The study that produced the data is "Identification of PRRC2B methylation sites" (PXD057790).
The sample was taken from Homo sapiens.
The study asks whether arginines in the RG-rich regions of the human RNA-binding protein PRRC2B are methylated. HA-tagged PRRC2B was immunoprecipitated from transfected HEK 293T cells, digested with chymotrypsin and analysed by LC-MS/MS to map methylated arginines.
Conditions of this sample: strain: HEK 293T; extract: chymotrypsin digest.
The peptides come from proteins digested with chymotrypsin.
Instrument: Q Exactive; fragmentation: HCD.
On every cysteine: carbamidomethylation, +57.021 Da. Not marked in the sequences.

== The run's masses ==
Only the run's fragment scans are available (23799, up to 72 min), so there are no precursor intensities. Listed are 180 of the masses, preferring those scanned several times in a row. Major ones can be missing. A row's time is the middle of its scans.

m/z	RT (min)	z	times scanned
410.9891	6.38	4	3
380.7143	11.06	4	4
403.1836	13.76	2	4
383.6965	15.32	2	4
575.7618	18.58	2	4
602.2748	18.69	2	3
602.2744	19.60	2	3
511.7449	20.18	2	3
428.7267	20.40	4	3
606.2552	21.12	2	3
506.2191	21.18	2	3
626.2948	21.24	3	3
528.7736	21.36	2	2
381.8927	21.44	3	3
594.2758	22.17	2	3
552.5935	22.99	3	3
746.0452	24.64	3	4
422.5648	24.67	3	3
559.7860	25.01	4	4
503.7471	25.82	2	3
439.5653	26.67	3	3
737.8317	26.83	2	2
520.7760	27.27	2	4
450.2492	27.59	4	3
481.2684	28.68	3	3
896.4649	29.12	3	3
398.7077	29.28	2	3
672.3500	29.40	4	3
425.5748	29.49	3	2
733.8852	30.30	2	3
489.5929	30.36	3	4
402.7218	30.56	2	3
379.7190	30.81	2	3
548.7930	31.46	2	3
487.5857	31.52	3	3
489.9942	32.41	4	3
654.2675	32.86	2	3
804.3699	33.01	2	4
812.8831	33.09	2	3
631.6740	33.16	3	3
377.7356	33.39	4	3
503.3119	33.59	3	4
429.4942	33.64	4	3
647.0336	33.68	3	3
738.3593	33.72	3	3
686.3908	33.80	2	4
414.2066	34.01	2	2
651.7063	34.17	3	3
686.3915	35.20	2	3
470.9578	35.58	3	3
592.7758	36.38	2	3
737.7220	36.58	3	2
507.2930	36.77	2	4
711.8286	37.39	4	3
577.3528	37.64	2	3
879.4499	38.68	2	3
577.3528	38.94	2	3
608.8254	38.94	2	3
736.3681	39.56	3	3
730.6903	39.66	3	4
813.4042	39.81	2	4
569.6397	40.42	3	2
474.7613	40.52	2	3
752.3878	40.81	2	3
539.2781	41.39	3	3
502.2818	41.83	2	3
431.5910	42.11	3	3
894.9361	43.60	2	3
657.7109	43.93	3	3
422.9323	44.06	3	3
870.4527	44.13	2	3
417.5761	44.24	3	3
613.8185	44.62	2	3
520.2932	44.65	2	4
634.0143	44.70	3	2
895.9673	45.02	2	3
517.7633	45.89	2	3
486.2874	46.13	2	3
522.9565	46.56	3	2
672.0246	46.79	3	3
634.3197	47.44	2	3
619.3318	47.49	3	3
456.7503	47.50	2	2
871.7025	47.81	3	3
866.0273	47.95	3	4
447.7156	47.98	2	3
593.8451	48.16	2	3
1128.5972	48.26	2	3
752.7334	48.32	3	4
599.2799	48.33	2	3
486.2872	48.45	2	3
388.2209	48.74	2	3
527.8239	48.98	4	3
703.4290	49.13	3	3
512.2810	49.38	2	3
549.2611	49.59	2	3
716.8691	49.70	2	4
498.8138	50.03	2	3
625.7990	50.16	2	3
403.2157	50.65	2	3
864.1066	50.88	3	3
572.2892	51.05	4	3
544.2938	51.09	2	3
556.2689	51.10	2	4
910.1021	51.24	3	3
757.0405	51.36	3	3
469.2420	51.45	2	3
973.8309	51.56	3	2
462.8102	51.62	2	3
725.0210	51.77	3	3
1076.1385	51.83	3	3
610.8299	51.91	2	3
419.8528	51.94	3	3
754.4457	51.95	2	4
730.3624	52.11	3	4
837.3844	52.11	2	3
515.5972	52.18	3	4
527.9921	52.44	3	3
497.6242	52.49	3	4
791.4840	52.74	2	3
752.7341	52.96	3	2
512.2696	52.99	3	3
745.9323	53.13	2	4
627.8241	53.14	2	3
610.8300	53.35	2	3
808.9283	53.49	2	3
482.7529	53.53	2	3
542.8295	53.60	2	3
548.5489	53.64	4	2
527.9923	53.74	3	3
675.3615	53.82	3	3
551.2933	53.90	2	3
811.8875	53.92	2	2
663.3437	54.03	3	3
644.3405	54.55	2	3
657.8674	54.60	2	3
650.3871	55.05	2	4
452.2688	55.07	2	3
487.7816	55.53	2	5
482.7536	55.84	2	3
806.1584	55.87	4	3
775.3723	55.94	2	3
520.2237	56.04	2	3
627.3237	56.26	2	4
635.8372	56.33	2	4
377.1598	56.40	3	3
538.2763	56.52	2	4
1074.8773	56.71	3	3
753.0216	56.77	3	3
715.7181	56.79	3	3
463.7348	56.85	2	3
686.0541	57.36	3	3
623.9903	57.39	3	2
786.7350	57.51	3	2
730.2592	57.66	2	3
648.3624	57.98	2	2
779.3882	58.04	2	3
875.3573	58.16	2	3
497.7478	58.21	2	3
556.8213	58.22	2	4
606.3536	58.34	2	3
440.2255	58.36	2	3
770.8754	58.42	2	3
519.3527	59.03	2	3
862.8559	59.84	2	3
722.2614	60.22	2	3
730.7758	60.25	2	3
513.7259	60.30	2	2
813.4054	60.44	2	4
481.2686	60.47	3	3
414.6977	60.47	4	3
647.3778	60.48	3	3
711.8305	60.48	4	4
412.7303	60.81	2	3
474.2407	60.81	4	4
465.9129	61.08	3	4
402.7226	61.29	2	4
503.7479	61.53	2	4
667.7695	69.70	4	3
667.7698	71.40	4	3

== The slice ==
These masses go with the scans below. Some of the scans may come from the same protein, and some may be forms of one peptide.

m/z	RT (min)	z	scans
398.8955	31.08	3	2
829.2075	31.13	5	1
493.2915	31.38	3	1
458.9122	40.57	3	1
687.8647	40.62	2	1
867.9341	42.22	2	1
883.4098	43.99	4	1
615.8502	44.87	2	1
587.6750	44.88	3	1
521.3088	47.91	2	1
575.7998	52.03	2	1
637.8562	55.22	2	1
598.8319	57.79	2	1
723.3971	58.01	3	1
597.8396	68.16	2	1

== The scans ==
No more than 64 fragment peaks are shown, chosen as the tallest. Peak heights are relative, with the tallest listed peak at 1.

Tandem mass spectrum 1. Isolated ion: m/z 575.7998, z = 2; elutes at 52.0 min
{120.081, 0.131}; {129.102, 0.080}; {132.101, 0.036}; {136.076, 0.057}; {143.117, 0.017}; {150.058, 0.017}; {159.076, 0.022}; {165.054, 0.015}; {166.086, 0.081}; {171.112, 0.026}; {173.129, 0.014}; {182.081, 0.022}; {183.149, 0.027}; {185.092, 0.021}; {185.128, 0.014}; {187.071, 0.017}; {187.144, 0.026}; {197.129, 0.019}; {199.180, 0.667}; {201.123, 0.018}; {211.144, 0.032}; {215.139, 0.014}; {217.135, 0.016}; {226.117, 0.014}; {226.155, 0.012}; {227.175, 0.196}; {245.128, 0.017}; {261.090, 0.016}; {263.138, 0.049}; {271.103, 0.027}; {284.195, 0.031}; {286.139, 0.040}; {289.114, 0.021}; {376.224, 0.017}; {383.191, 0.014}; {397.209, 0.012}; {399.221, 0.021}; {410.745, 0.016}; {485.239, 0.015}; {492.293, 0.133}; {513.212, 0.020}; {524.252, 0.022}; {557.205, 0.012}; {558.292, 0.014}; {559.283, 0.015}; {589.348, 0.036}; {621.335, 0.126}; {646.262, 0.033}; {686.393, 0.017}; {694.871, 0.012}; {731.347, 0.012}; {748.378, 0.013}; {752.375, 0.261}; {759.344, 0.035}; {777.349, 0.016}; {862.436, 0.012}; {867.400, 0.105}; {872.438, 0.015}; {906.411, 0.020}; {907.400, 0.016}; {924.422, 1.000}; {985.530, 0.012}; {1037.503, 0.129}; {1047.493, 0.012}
Shortlist: {"LLGDMEGRLF": 0.99}
Assigned peaks: 120.081 is imm(F) | 143.117 is LG-CO internal | 159.076 is EG-CO internal | 166.086 is y1 | 171.112 is LG internal | 187.071 is EG internal | 199.180 is a2 | 227.175 is b2 | 261.090 is ME internal | 284.195 is b3 | 286.139 is LGD internal | 399.221 is b4 | 492.293 is y4 | 621.335 is y5 | 752.375 is y6 | 867.400 is y7 | 906.411 is y8-H2O | 907.400 is y8-NH3 | 924.422 is y8 | 1037.503 is y9

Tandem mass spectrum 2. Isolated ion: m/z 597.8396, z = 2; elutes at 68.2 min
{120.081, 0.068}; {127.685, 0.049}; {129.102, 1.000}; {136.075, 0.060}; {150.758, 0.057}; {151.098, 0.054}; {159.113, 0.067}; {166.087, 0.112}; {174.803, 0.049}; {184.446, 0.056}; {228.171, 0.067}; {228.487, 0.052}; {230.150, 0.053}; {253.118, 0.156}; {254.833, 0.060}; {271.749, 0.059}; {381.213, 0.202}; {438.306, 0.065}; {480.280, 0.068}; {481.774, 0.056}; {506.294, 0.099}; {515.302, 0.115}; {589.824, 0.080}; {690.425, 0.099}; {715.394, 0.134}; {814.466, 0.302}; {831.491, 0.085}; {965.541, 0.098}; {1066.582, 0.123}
Shortlist: {"KTSTSPIVKSF": 0.99}
Assigned peaks: 120.081 is imm(F) | 166.087 is y1 | 228.171 is VK internal | 230.150 is b2 | 253.118 is y2 | 381.213 is y3 | 438.306 is PIVK internal | 480.280 is y4 | 506.294 is b10-H2O 2+ | 515.302 is b10 2+ | 690.425 is y6 | 715.394 is b7 | 814.466 is b8 | 965.541 is y9 | 1066.582 is y10

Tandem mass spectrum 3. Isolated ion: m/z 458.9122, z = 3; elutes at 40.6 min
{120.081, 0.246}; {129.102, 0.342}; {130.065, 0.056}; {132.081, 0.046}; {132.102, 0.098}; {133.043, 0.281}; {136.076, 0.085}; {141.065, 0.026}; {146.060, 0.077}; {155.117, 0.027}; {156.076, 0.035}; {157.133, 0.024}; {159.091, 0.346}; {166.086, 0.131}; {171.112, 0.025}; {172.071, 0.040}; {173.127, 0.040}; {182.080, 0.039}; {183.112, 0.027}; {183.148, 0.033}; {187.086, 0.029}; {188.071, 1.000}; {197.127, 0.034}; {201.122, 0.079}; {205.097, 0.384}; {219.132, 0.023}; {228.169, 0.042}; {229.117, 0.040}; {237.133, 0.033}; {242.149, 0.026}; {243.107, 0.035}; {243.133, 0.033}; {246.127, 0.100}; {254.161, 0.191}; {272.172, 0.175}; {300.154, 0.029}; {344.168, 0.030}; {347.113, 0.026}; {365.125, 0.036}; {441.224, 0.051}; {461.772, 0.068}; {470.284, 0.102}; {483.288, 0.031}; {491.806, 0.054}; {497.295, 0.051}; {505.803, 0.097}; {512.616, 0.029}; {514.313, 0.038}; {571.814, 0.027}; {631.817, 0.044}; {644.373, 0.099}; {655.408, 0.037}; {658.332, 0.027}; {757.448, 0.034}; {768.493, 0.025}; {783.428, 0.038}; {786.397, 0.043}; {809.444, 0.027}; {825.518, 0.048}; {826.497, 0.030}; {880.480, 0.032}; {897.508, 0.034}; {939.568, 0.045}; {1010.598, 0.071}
Shortlist: {"KVKIADLGNACW": 0.99}
Assigned peaks: 133.043 is imm(C(cam)) | 159.091 is imm(W) | 187.086 is y1-H2O | 205.097 is y1 | 228.169 is b2 | 243.107 is GNA internal | 300.154 is IAD internal | 365.125 is y2 | 461.772 is b9-NH3 2+ | 470.284 is b9 2+ | 497.295 is b10-NH3 2+ | 505.803 is b10 2+ | 655.408 is b6 | 768.493 is b7 | 825.518 is b8 | 939.568 is b9 | 1010.598 is b10

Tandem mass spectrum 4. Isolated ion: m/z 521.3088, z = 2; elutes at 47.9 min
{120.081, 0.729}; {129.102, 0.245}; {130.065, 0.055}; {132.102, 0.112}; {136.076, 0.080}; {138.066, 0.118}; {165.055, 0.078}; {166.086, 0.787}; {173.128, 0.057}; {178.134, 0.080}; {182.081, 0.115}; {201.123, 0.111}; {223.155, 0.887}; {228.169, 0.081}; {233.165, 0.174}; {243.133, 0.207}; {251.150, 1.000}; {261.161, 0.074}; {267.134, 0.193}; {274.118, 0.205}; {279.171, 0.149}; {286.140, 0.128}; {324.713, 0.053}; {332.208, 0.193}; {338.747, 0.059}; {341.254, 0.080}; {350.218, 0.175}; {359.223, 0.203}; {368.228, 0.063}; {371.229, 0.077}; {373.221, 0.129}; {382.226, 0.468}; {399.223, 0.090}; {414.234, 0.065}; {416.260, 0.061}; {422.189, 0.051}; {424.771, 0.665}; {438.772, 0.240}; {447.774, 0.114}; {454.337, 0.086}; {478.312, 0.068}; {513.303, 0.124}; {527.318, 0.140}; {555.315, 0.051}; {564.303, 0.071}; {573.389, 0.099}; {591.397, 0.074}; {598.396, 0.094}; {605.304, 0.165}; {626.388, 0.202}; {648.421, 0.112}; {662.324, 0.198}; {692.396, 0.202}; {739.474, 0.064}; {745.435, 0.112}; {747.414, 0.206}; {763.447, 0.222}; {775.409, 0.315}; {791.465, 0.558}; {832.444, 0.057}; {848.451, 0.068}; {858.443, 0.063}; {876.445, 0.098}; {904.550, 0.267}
Shortlist: {"HLVKIGDLF": 0.99}
Assigned peaks: 120.081 is imm(F) | 166.086 is y1 | 223.155 is a2 | 228.169 is VK internal | 251.150 is b2 | 261.161 is y2-H2O | 279.171 is y2 | 286.140 is IGD internal | 324.713 is b6 2+ | 332.208 is b3-H2O | 341.254 is LVK internal | 350.218 is b3 | 373.221 is b7-H2O 2+ | 382.226 is b7 2+ | 399.223 is IGDL internal | 414.234 is KIGD internal | 438.772 is b8 2+ | 454.337 is LVKI internal | 478.312 is b4 | 564.303 is y5 | 573.389 is b5-H2O | 591.397 is b5 | 648.421 is b6 | 692.396 is y6 | 745.435 is b7-H2O | 763.447 is b7 | 791.465 is y7 | 904.550 is y8

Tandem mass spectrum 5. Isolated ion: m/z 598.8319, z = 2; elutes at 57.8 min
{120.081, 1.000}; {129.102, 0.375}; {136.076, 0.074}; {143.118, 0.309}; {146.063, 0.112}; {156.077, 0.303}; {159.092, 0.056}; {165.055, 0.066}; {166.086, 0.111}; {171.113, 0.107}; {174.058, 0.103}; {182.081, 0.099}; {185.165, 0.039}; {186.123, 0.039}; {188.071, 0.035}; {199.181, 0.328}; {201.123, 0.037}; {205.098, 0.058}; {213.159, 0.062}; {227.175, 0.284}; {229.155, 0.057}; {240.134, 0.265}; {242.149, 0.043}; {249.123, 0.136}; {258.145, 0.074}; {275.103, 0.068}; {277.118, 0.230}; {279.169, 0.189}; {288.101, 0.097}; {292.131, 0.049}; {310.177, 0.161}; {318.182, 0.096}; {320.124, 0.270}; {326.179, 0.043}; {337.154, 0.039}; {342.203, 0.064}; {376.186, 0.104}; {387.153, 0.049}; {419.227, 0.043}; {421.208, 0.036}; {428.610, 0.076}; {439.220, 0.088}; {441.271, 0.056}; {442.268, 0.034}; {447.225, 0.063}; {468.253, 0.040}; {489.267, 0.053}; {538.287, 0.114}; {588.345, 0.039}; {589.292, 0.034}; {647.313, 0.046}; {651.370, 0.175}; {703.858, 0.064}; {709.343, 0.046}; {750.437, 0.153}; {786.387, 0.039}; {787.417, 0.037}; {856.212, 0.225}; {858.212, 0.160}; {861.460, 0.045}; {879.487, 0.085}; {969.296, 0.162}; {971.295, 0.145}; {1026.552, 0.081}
Shortlist: {"GLFEVLVEKY": 0.99}
Assigned peaks: 120.081 is imm(F) | 136.076 is imm(Y) | 143.118 is a2 | 171.113 is b2 | 182.081 is y1 | 310.177 is y2 | 318.182 is b3 | 342.203 is EVL internal | 376.186 is FEV internal | 419.227 is a4 | 421.208 is y3-H2O | 439.220 is y3 | 441.271 is EVLV internal | 447.225 is b4 | 538.287 is y4 | 651.370 is y5 | 750.437 is y6 | 861.460 is y7-H2O | 879.487 is y7 | 1026.552 is y8

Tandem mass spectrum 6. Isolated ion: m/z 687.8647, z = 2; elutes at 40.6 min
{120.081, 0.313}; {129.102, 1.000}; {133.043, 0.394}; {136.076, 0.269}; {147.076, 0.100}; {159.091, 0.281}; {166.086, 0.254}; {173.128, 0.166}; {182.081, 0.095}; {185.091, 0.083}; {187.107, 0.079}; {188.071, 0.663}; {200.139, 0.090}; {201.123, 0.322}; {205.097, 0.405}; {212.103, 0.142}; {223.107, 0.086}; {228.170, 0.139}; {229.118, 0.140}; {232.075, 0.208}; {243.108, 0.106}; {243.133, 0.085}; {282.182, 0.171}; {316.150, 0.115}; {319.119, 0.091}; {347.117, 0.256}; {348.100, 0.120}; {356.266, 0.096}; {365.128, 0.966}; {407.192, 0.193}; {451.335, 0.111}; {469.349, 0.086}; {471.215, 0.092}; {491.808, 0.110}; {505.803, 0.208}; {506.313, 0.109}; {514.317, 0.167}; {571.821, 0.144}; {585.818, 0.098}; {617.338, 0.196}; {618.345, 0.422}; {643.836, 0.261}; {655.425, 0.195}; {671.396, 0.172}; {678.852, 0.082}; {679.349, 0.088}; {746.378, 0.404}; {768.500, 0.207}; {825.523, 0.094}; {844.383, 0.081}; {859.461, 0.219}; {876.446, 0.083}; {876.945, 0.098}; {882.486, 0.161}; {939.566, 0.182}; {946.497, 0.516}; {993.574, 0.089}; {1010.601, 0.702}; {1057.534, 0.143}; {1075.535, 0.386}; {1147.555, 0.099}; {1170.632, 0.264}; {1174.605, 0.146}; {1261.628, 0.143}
Same neutral mass as scan 3, at another charge and at about the same time. The peaks in common include scan 3's b2, b7, b8, b9, b10, b10 2+, y1 and y2.
Shortlist: {"KVKIADLGNACW": 0.99}
Assigned peaks: 133.043 is imm(C(cam)) | 159.091 is imm(W) | 205.097 is y1 | 228.170 is b2 | 243.108 is GNA internal | 347.117 is y2-H2O | 356.266 is b3 | 365.128 is y2 | 451.335 is b4-H2O | 469.349 is b4 | 505.803 is b10 2+ | 585.818 is b11 2+ | 678.852 is parent-H2O 2+ | 679.349 is parent-NH3 2+ | 768.500 is b7 | 825.523 is b8 | 939.566 is b9 | 993.574 is b10-NH3 | 1010.601 is b10 | 1147.555 is y10 | 1170.632 is b11

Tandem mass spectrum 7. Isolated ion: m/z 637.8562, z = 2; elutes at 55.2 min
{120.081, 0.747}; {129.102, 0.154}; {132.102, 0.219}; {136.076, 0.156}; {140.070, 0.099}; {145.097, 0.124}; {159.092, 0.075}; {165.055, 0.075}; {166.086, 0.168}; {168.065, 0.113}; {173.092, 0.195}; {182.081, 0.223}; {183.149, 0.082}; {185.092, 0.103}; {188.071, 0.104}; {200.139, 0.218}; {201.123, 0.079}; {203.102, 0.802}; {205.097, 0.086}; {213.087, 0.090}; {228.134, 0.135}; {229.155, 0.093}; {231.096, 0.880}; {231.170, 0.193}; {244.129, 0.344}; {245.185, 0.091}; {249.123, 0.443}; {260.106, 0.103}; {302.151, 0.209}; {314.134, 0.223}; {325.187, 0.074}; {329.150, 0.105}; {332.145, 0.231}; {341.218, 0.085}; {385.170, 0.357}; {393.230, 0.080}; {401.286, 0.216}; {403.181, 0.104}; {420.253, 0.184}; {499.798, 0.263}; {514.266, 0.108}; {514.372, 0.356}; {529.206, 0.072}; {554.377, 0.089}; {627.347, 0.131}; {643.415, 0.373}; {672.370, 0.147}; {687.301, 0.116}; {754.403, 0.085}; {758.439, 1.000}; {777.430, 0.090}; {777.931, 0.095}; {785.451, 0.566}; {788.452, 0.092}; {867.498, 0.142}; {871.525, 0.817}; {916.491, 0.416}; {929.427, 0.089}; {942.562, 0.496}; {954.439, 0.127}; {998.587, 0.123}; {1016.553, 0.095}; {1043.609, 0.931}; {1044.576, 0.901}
Shortlist: {"TETALDEIRLL via the M+1 peak": 0.99}
Assigned peaks: 132.102 is y1 | 145.097 is TA-CO internal | 173.092 is TA internal | 203.102 is a2 | 213.087 is b2-H2O | 231.096 is b2 | 245.185 is y2 | 314.134 is b3-H2O | 332.145 is b3 | 385.170 is b4-H2O | 401.286 is y3 | 403.181 is b4 | 514.372 is y4 | 643.415 is y5 | 758.439 is y6 | 871.525 is y7 | 942.562 is y8 | 1043.609 is y9

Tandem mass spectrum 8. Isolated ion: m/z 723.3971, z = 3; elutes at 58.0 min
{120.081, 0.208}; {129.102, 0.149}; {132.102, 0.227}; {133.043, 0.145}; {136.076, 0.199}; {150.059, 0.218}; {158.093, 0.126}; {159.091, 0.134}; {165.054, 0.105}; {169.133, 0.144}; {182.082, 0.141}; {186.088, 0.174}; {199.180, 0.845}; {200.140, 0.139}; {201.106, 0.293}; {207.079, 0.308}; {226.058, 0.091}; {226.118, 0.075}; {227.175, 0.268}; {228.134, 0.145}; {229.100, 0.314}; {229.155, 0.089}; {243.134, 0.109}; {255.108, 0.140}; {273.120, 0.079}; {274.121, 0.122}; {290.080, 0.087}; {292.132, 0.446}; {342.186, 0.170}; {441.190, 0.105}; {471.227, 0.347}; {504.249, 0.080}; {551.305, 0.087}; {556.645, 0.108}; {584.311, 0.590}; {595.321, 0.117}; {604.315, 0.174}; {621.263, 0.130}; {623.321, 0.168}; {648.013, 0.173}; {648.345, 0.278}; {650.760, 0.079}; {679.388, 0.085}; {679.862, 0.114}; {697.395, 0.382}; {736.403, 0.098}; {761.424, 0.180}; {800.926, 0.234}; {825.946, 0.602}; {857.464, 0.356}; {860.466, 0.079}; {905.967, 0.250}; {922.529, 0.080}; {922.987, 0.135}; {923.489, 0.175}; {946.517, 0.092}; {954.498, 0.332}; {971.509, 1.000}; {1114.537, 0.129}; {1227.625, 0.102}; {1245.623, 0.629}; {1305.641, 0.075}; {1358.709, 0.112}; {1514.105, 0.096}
Shortlist: {"LLPMLELIPEKRATAAECL": 0.99}
Assigned peaks: 132.102 is y1 | 133.043 is imm(C(cam)) | 199.180 is a2 | 227.175 is b2 | 274.121 is y2-H2O | 292.132 is y2 | 342.186 is LPM internal | 471.227 is PMLE internal | 584.311 is PMLEL internal | 623.321 is y11 2+ | 648.013 is y17 3+ | 648.345 is y17 3+ iso1 | 679.388 is b6-H2O | 679.862 is y12 2+ | 697.395 is b6 | 736.403 is y13 2+ | 800.926 is y14 2+ | 857.464 is y15 2+ | 922.987 is y16 2+ | 923.489 is y16 2+ iso1 | 971.509 is y17 2+ | 1227.625 is y11-H2O | 1245.623 is y11 | 1358.709 is y12

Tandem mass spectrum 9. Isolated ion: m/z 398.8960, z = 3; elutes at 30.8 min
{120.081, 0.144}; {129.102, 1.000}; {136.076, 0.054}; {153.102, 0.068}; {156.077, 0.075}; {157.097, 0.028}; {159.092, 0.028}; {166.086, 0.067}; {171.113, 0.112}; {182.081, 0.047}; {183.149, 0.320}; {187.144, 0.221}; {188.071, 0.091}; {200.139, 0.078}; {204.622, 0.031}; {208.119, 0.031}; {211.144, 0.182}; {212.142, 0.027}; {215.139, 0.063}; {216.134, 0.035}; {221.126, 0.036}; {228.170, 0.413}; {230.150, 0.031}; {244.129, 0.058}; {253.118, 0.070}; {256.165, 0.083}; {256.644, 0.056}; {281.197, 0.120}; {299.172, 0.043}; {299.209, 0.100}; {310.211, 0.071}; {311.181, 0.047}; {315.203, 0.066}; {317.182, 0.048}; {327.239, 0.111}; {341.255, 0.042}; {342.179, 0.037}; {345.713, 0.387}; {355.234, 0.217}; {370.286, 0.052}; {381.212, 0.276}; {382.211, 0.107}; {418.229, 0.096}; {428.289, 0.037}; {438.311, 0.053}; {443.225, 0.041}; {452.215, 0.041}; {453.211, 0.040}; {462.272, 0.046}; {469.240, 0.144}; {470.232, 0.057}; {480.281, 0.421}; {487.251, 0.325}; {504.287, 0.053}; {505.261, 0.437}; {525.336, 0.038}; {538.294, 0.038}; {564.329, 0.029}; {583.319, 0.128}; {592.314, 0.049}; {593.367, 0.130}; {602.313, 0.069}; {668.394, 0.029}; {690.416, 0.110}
Same neutral mass as scan 2, at another charge, but 37 min earlier. Recurring here: that scan's b2, y1, y2, y3, y4 and y6.
Shortlist: {"KTSTSPIVKSF": 0.99}
Assigned peaks: 120.081 is imm(F) | 159.092 is b3 2+ | 166.086 is y1 | 212.142 is b2-H2O | 230.150 is b2 | 244.129 is b5-H2O 2+ | 253.118 is y2 | 299.172 is b3-H2O | 310.211 is PIV internal | 315.203 is VKS internal | 317.182 is b3 | 341.255 is IVK internal | 345.713 is y6 2+ | 381.212 is y3 | 418.229 is b4 | 428.289 is IVKS internal | 438.311 is PIVK internal | 462.272 is y4-H2O | 480.281 is y4 | 487.251 is b5-H2O | 505.261 is b5 | 525.336 is PIVKS internal | 593.367 is y5 | 602.313 is b6 | 690.416 is y6

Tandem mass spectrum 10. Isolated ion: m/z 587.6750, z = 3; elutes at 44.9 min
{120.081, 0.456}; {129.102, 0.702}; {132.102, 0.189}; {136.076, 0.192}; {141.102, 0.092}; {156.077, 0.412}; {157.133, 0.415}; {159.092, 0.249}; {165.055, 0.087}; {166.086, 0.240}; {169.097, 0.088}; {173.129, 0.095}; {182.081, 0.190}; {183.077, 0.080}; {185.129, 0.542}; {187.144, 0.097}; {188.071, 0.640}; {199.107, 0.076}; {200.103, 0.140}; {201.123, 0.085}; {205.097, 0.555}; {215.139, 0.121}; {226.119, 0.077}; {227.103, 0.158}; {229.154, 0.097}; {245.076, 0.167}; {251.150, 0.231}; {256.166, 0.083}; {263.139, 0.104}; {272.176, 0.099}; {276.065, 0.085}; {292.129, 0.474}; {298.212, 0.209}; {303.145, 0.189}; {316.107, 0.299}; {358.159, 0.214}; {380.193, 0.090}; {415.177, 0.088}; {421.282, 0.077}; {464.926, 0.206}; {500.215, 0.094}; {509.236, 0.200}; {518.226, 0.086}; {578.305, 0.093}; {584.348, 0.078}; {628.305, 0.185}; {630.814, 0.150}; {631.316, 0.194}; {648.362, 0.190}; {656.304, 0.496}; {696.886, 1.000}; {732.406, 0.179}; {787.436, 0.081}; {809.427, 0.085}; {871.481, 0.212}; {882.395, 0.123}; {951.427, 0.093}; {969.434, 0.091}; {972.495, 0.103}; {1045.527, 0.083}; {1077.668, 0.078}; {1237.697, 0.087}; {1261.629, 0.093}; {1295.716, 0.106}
Shortlist: {"LAIAPPIIKQSTIVCH": 0.99}
Assigned peaks: 156.077 is y1 | 157.133 is a2 | 185.129 is b2 | 256.166 is AIA internal | 298.212 is b3 | 316.107 is y2 | 415.177 is y3 | 421.282 is PPII internal | 648.362 is y11 2+ | 696.886 is y12 2+ | 732.406 is y13 2+ | 972.495 is y8 | 1295.716 is y11

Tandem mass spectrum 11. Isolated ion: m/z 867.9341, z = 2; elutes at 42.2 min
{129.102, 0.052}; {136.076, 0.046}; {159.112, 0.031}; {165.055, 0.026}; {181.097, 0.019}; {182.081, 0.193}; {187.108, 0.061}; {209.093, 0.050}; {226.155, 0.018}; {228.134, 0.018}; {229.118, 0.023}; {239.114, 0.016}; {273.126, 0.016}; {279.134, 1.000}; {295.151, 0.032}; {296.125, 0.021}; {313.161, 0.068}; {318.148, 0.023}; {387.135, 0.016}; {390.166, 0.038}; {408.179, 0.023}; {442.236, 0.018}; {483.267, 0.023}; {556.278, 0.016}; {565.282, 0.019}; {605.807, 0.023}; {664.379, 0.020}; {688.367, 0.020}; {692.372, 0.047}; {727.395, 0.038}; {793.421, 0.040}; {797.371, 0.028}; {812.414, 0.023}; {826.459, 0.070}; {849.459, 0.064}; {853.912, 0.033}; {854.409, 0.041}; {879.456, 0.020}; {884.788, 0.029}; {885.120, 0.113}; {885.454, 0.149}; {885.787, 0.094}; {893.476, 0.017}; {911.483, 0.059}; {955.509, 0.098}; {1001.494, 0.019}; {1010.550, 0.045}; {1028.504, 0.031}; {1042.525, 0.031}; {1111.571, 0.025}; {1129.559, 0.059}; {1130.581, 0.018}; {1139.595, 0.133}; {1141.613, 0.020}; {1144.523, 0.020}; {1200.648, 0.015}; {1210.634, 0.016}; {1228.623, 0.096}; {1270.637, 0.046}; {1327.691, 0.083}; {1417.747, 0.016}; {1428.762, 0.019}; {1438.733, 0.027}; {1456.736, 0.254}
Shortlist: {"SVMPSPKVSDTVVEPY": 0.99}
Assigned peaks: 136.076 is imm(Y) | 159.112 is a2 | 182.081 is y1 | 187.108 is b2 | 226.155 is PK internal | 229.118 is VE internal | 279.134 is y2 | 318.148 is b3 | 390.166 is y3-H2O | 408.179 is y3 | 556.278 is b11-H2O 2+ | 565.282 is b11 2+ | 605.807 is b12-H2O 2+ | 826.459 is b8 | 1028.504 is b10 | 1129.559 is b11 | 1228.623 is b12 | 1327.691 is b13 | 1438.733 is b14-H2O | 1456.736 is b14

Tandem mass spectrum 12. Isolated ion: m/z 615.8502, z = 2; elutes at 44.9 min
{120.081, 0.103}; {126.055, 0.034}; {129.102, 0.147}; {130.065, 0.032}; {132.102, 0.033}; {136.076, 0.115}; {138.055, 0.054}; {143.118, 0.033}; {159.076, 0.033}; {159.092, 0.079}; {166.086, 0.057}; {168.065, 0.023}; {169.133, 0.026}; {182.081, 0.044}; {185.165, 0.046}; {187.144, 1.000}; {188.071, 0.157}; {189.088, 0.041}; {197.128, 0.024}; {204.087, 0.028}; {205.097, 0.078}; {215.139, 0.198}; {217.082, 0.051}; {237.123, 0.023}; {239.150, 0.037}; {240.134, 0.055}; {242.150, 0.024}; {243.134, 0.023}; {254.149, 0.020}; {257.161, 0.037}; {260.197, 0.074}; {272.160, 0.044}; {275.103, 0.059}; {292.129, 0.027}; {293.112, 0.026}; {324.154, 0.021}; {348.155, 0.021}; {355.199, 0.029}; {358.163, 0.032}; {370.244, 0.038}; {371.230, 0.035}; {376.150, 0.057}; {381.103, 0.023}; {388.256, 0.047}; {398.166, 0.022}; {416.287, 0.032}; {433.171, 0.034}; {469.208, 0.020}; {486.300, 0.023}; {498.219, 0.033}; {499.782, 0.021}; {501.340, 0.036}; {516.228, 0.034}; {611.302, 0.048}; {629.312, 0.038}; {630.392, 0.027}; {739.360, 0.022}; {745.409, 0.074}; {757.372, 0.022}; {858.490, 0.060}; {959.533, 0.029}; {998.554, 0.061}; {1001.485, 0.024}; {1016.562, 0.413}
Shortlist: {"TIGTIDEIQKL": 0.99}
Assigned peaks: 132.102 is y1 | 159.076 is GT internal | 187.144 is a2 | 197.128 is b2-H2O | 215.139 is b2 | 242.150 is IQ internal | 243.134 is EI internal | 254.149 is b3-H2O | 257.161 is QK internal | 260.197 is y2 | 272.160 is b3 | 355.199 is b4-H2O | 358.163 is IDE internal | 370.244 is y3-H2O | 371.230 is y3-NH3 | 388.256 is y3 | 499.782 is y9-H2O 2+ | 501.340 is y4 | 745.409 is y6 | 858.490 is y7 | 959.533 is y8 | 998.554 is y9-H2O | 1016.562 is y9

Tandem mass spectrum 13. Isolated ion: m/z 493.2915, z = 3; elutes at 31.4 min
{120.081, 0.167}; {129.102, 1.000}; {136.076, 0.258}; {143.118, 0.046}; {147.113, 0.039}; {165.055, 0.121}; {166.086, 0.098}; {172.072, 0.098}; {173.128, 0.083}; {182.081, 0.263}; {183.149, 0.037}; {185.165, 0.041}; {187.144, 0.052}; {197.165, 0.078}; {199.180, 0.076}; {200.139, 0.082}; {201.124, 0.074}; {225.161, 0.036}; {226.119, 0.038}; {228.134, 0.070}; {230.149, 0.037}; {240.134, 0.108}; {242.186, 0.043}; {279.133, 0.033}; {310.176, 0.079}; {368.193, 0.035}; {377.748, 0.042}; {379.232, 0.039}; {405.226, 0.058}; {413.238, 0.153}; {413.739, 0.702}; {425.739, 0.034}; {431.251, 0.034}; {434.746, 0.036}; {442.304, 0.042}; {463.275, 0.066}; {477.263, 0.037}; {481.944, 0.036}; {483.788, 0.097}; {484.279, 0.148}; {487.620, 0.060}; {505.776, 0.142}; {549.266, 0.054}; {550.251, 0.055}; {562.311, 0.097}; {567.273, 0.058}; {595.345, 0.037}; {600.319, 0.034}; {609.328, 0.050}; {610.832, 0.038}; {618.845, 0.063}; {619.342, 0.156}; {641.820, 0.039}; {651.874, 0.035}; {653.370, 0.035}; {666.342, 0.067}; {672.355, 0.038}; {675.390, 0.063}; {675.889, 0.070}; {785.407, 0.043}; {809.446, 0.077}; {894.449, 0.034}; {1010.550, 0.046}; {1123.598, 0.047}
Shortlist: {"KLITKDLVQEKY": 0.99}
Assigned peaks: 136.076 is imm(Y) | 182.081 is y1 | 225.161 is b2-NH3 | 242.186 is b2 | 310.176 is y2 | 487.620 is parent-NH3 3+ | 549.266 is y4-H2O | 550.251 is y4-NH3 | 562.311 is y9 2+ | 567.273 is y4 | 618.845 is y10 2+ | 666.342 is y5 | 675.390 is y11 2+ | 675.889 is y11 2+ iso1 | 894.449 is y7 | 1123.598 is y9

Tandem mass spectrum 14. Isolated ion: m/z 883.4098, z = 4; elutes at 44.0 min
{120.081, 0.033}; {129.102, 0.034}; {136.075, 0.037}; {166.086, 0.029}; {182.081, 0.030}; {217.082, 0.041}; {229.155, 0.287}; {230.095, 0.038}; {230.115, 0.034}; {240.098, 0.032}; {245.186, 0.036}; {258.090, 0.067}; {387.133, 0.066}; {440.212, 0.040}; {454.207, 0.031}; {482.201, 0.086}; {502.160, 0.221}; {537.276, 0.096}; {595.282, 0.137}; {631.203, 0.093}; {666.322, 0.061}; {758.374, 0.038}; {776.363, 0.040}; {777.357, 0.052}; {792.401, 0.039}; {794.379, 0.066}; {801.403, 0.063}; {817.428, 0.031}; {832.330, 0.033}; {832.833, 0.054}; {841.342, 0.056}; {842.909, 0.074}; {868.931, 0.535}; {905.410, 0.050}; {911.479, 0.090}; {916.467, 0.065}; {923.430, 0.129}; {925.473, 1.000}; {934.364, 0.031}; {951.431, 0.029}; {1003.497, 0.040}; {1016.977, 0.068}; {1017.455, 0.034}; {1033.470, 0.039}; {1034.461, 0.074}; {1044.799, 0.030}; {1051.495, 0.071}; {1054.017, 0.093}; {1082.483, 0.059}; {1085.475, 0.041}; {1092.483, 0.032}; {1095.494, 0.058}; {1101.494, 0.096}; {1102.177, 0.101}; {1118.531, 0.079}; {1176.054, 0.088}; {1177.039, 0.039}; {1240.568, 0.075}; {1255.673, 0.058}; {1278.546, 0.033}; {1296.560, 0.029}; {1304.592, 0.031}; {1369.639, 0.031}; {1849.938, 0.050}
Shortlist: {"SEQHISQLQESIRAEIPCEDEQEQEHNGPL": 0.99}
Assigned peaks: 217.082 is b2 | 229.155 is y2 | 230.095 is PC-CO internal | 258.090 is PC internal | 387.133 is PCE internal | 454.207 is a4 | 482.201 is b4 | 502.160 is PCED internal | 537.276 is y5 | 595.282 is b5 | 631.203 is PCEDE internal | 666.322 is y6 | 776.363 is y7-H2O | 777.357 is y7-NH3 | 794.379 is y7 | 832.330 is y14-H2O 2+ | 832.833 is y14-NH3 2+ | 841.342 is y14 2+ | 868.931 is b15 2+ | 905.410 is y8-H2O | 916.467 is b16-H2O 2+ | 923.430 is y8 | 925.473 is b16 2+ | 1033.470 is y9-H2O | 1034.461 is y9-NH3 | 1051.495 is y9 | 1054.017 is b18 2+ | 1082.483 is b27 3+ | 1101.494 is b28 3+ | 1118.531 is b19 2+ | 1176.054 is b20 2+ | 1240.568 is b21 2+ | 1304.592 is b22 2+ | 1849.938 is b16

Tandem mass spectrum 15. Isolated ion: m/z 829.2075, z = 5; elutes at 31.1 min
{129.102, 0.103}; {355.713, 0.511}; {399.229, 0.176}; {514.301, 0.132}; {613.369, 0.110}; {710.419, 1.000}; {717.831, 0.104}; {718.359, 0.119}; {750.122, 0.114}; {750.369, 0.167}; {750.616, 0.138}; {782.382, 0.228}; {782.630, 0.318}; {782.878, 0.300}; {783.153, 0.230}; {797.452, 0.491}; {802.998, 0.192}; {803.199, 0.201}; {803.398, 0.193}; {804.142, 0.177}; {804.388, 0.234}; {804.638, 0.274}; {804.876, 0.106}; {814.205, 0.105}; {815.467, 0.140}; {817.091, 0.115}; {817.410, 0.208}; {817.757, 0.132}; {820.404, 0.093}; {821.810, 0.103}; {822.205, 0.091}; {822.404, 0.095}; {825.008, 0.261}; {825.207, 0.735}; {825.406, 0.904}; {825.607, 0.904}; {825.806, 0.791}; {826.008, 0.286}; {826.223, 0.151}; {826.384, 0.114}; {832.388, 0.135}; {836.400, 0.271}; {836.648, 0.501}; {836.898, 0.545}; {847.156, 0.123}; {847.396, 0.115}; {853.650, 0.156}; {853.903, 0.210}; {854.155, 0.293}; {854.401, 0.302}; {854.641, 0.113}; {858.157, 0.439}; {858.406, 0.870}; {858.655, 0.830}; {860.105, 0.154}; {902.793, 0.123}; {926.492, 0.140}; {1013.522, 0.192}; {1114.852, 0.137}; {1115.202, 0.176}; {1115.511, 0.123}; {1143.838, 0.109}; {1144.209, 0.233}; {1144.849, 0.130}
Shortlist: {"EKRMQEIEEMEKESGPGQKRPN(deam)KQEESESPVERPL via the M+2 peak": 0.30, "EKRMQEIEEMEKESGPGQKRPNKQ(deam)EESESPVERPL via the M+2 peak": 0.10, "EKRMQEIEEMEKESGPGQ(deam)KRPNKQEESESPVERPL via the M+2 peak": 0.05, "EKRMQ(deam)EIEEMEKESGPGQKRPNKQEESESPVERPL via the M+2 peak": 0.05}
Assigned peaks (top candidate): 355.713 is y6 2+ | 399.229 is y7 2+ | 514.301 is y4 | 613.369 is y5 | 710.419 is y6 | 797.452 is y7 | 802.998 is y34 5+ | 803.199 is y34 5+ iso1 | 803.398 is y34 5+ iso2 | 817.410 is y22 3+ | 825.207 is parent-H2O 5+ | 825.406 is parent-NH3 5+ | 825.607 is parent-NH3 5+ iso1 | 825.806 is parent-NH3 5+ iso2 | 826.008 is parent-NH3 5+ iso3 | 836.898 is b13-H2O 2+ | 926.492 is y8 | 1013.522 is y9 | 1115.202 is b28 3+ | 1144.209 is b29 3+

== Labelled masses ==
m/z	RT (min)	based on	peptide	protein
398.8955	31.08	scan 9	KTSTSPIVKSF	-
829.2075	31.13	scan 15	EKRMQEIEEMEKESGPGQKRPN(deam)KQEESESPVERPL via the M+2 peak (only a guess)	SRPK1, if the peptide is right
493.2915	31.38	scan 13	KLITKDLVQEKY	MAGEB2
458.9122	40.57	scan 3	KVKIADLGNACW	SRPK1
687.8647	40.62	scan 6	KVKIADLGNACW	SRPK1
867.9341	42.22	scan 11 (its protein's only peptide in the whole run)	SVMPSPKVSDTVVEPY	TUBB2B (or a close relative) (rests on one peptide)
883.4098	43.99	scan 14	SEQHISQLQESIRAEIPCEDEQEQEHNGPL	SRPK1
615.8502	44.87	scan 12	TIGTIDEIQKL	DDB1
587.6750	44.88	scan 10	LAIAPPIIKQSTIVCH	DDB1
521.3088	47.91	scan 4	HLVKIGDLF	SRPK1
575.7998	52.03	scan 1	LLGDMEGRLF	DDB1
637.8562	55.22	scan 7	TETALDEIRLL via the M+1 peak	SRPK1
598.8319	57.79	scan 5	GLFEVLVEKY	SRPK1
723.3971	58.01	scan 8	LLPMLELIPEKRATAAECL	SRPK1
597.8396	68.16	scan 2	KTSTSPIVKSF	-

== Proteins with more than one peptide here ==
- Scans 1, 10 and 12: 3 peptides of DNA damage-binding protein 1 (DDB1, Q16531). These scans cover residues 246-261, 272-281 and 700-710 of its 1140 residues.
- Scans 3, 4, 5, 6, 7, 8 and 14: 6 peptides of SRSF protein kinase 1 (SRPK1, Q96SB4). These scans cover residues 68-76, 118-128, 438-467, 492-503, 607-616 and 630-648 of its 655 residues. Scan 15 may belong here too.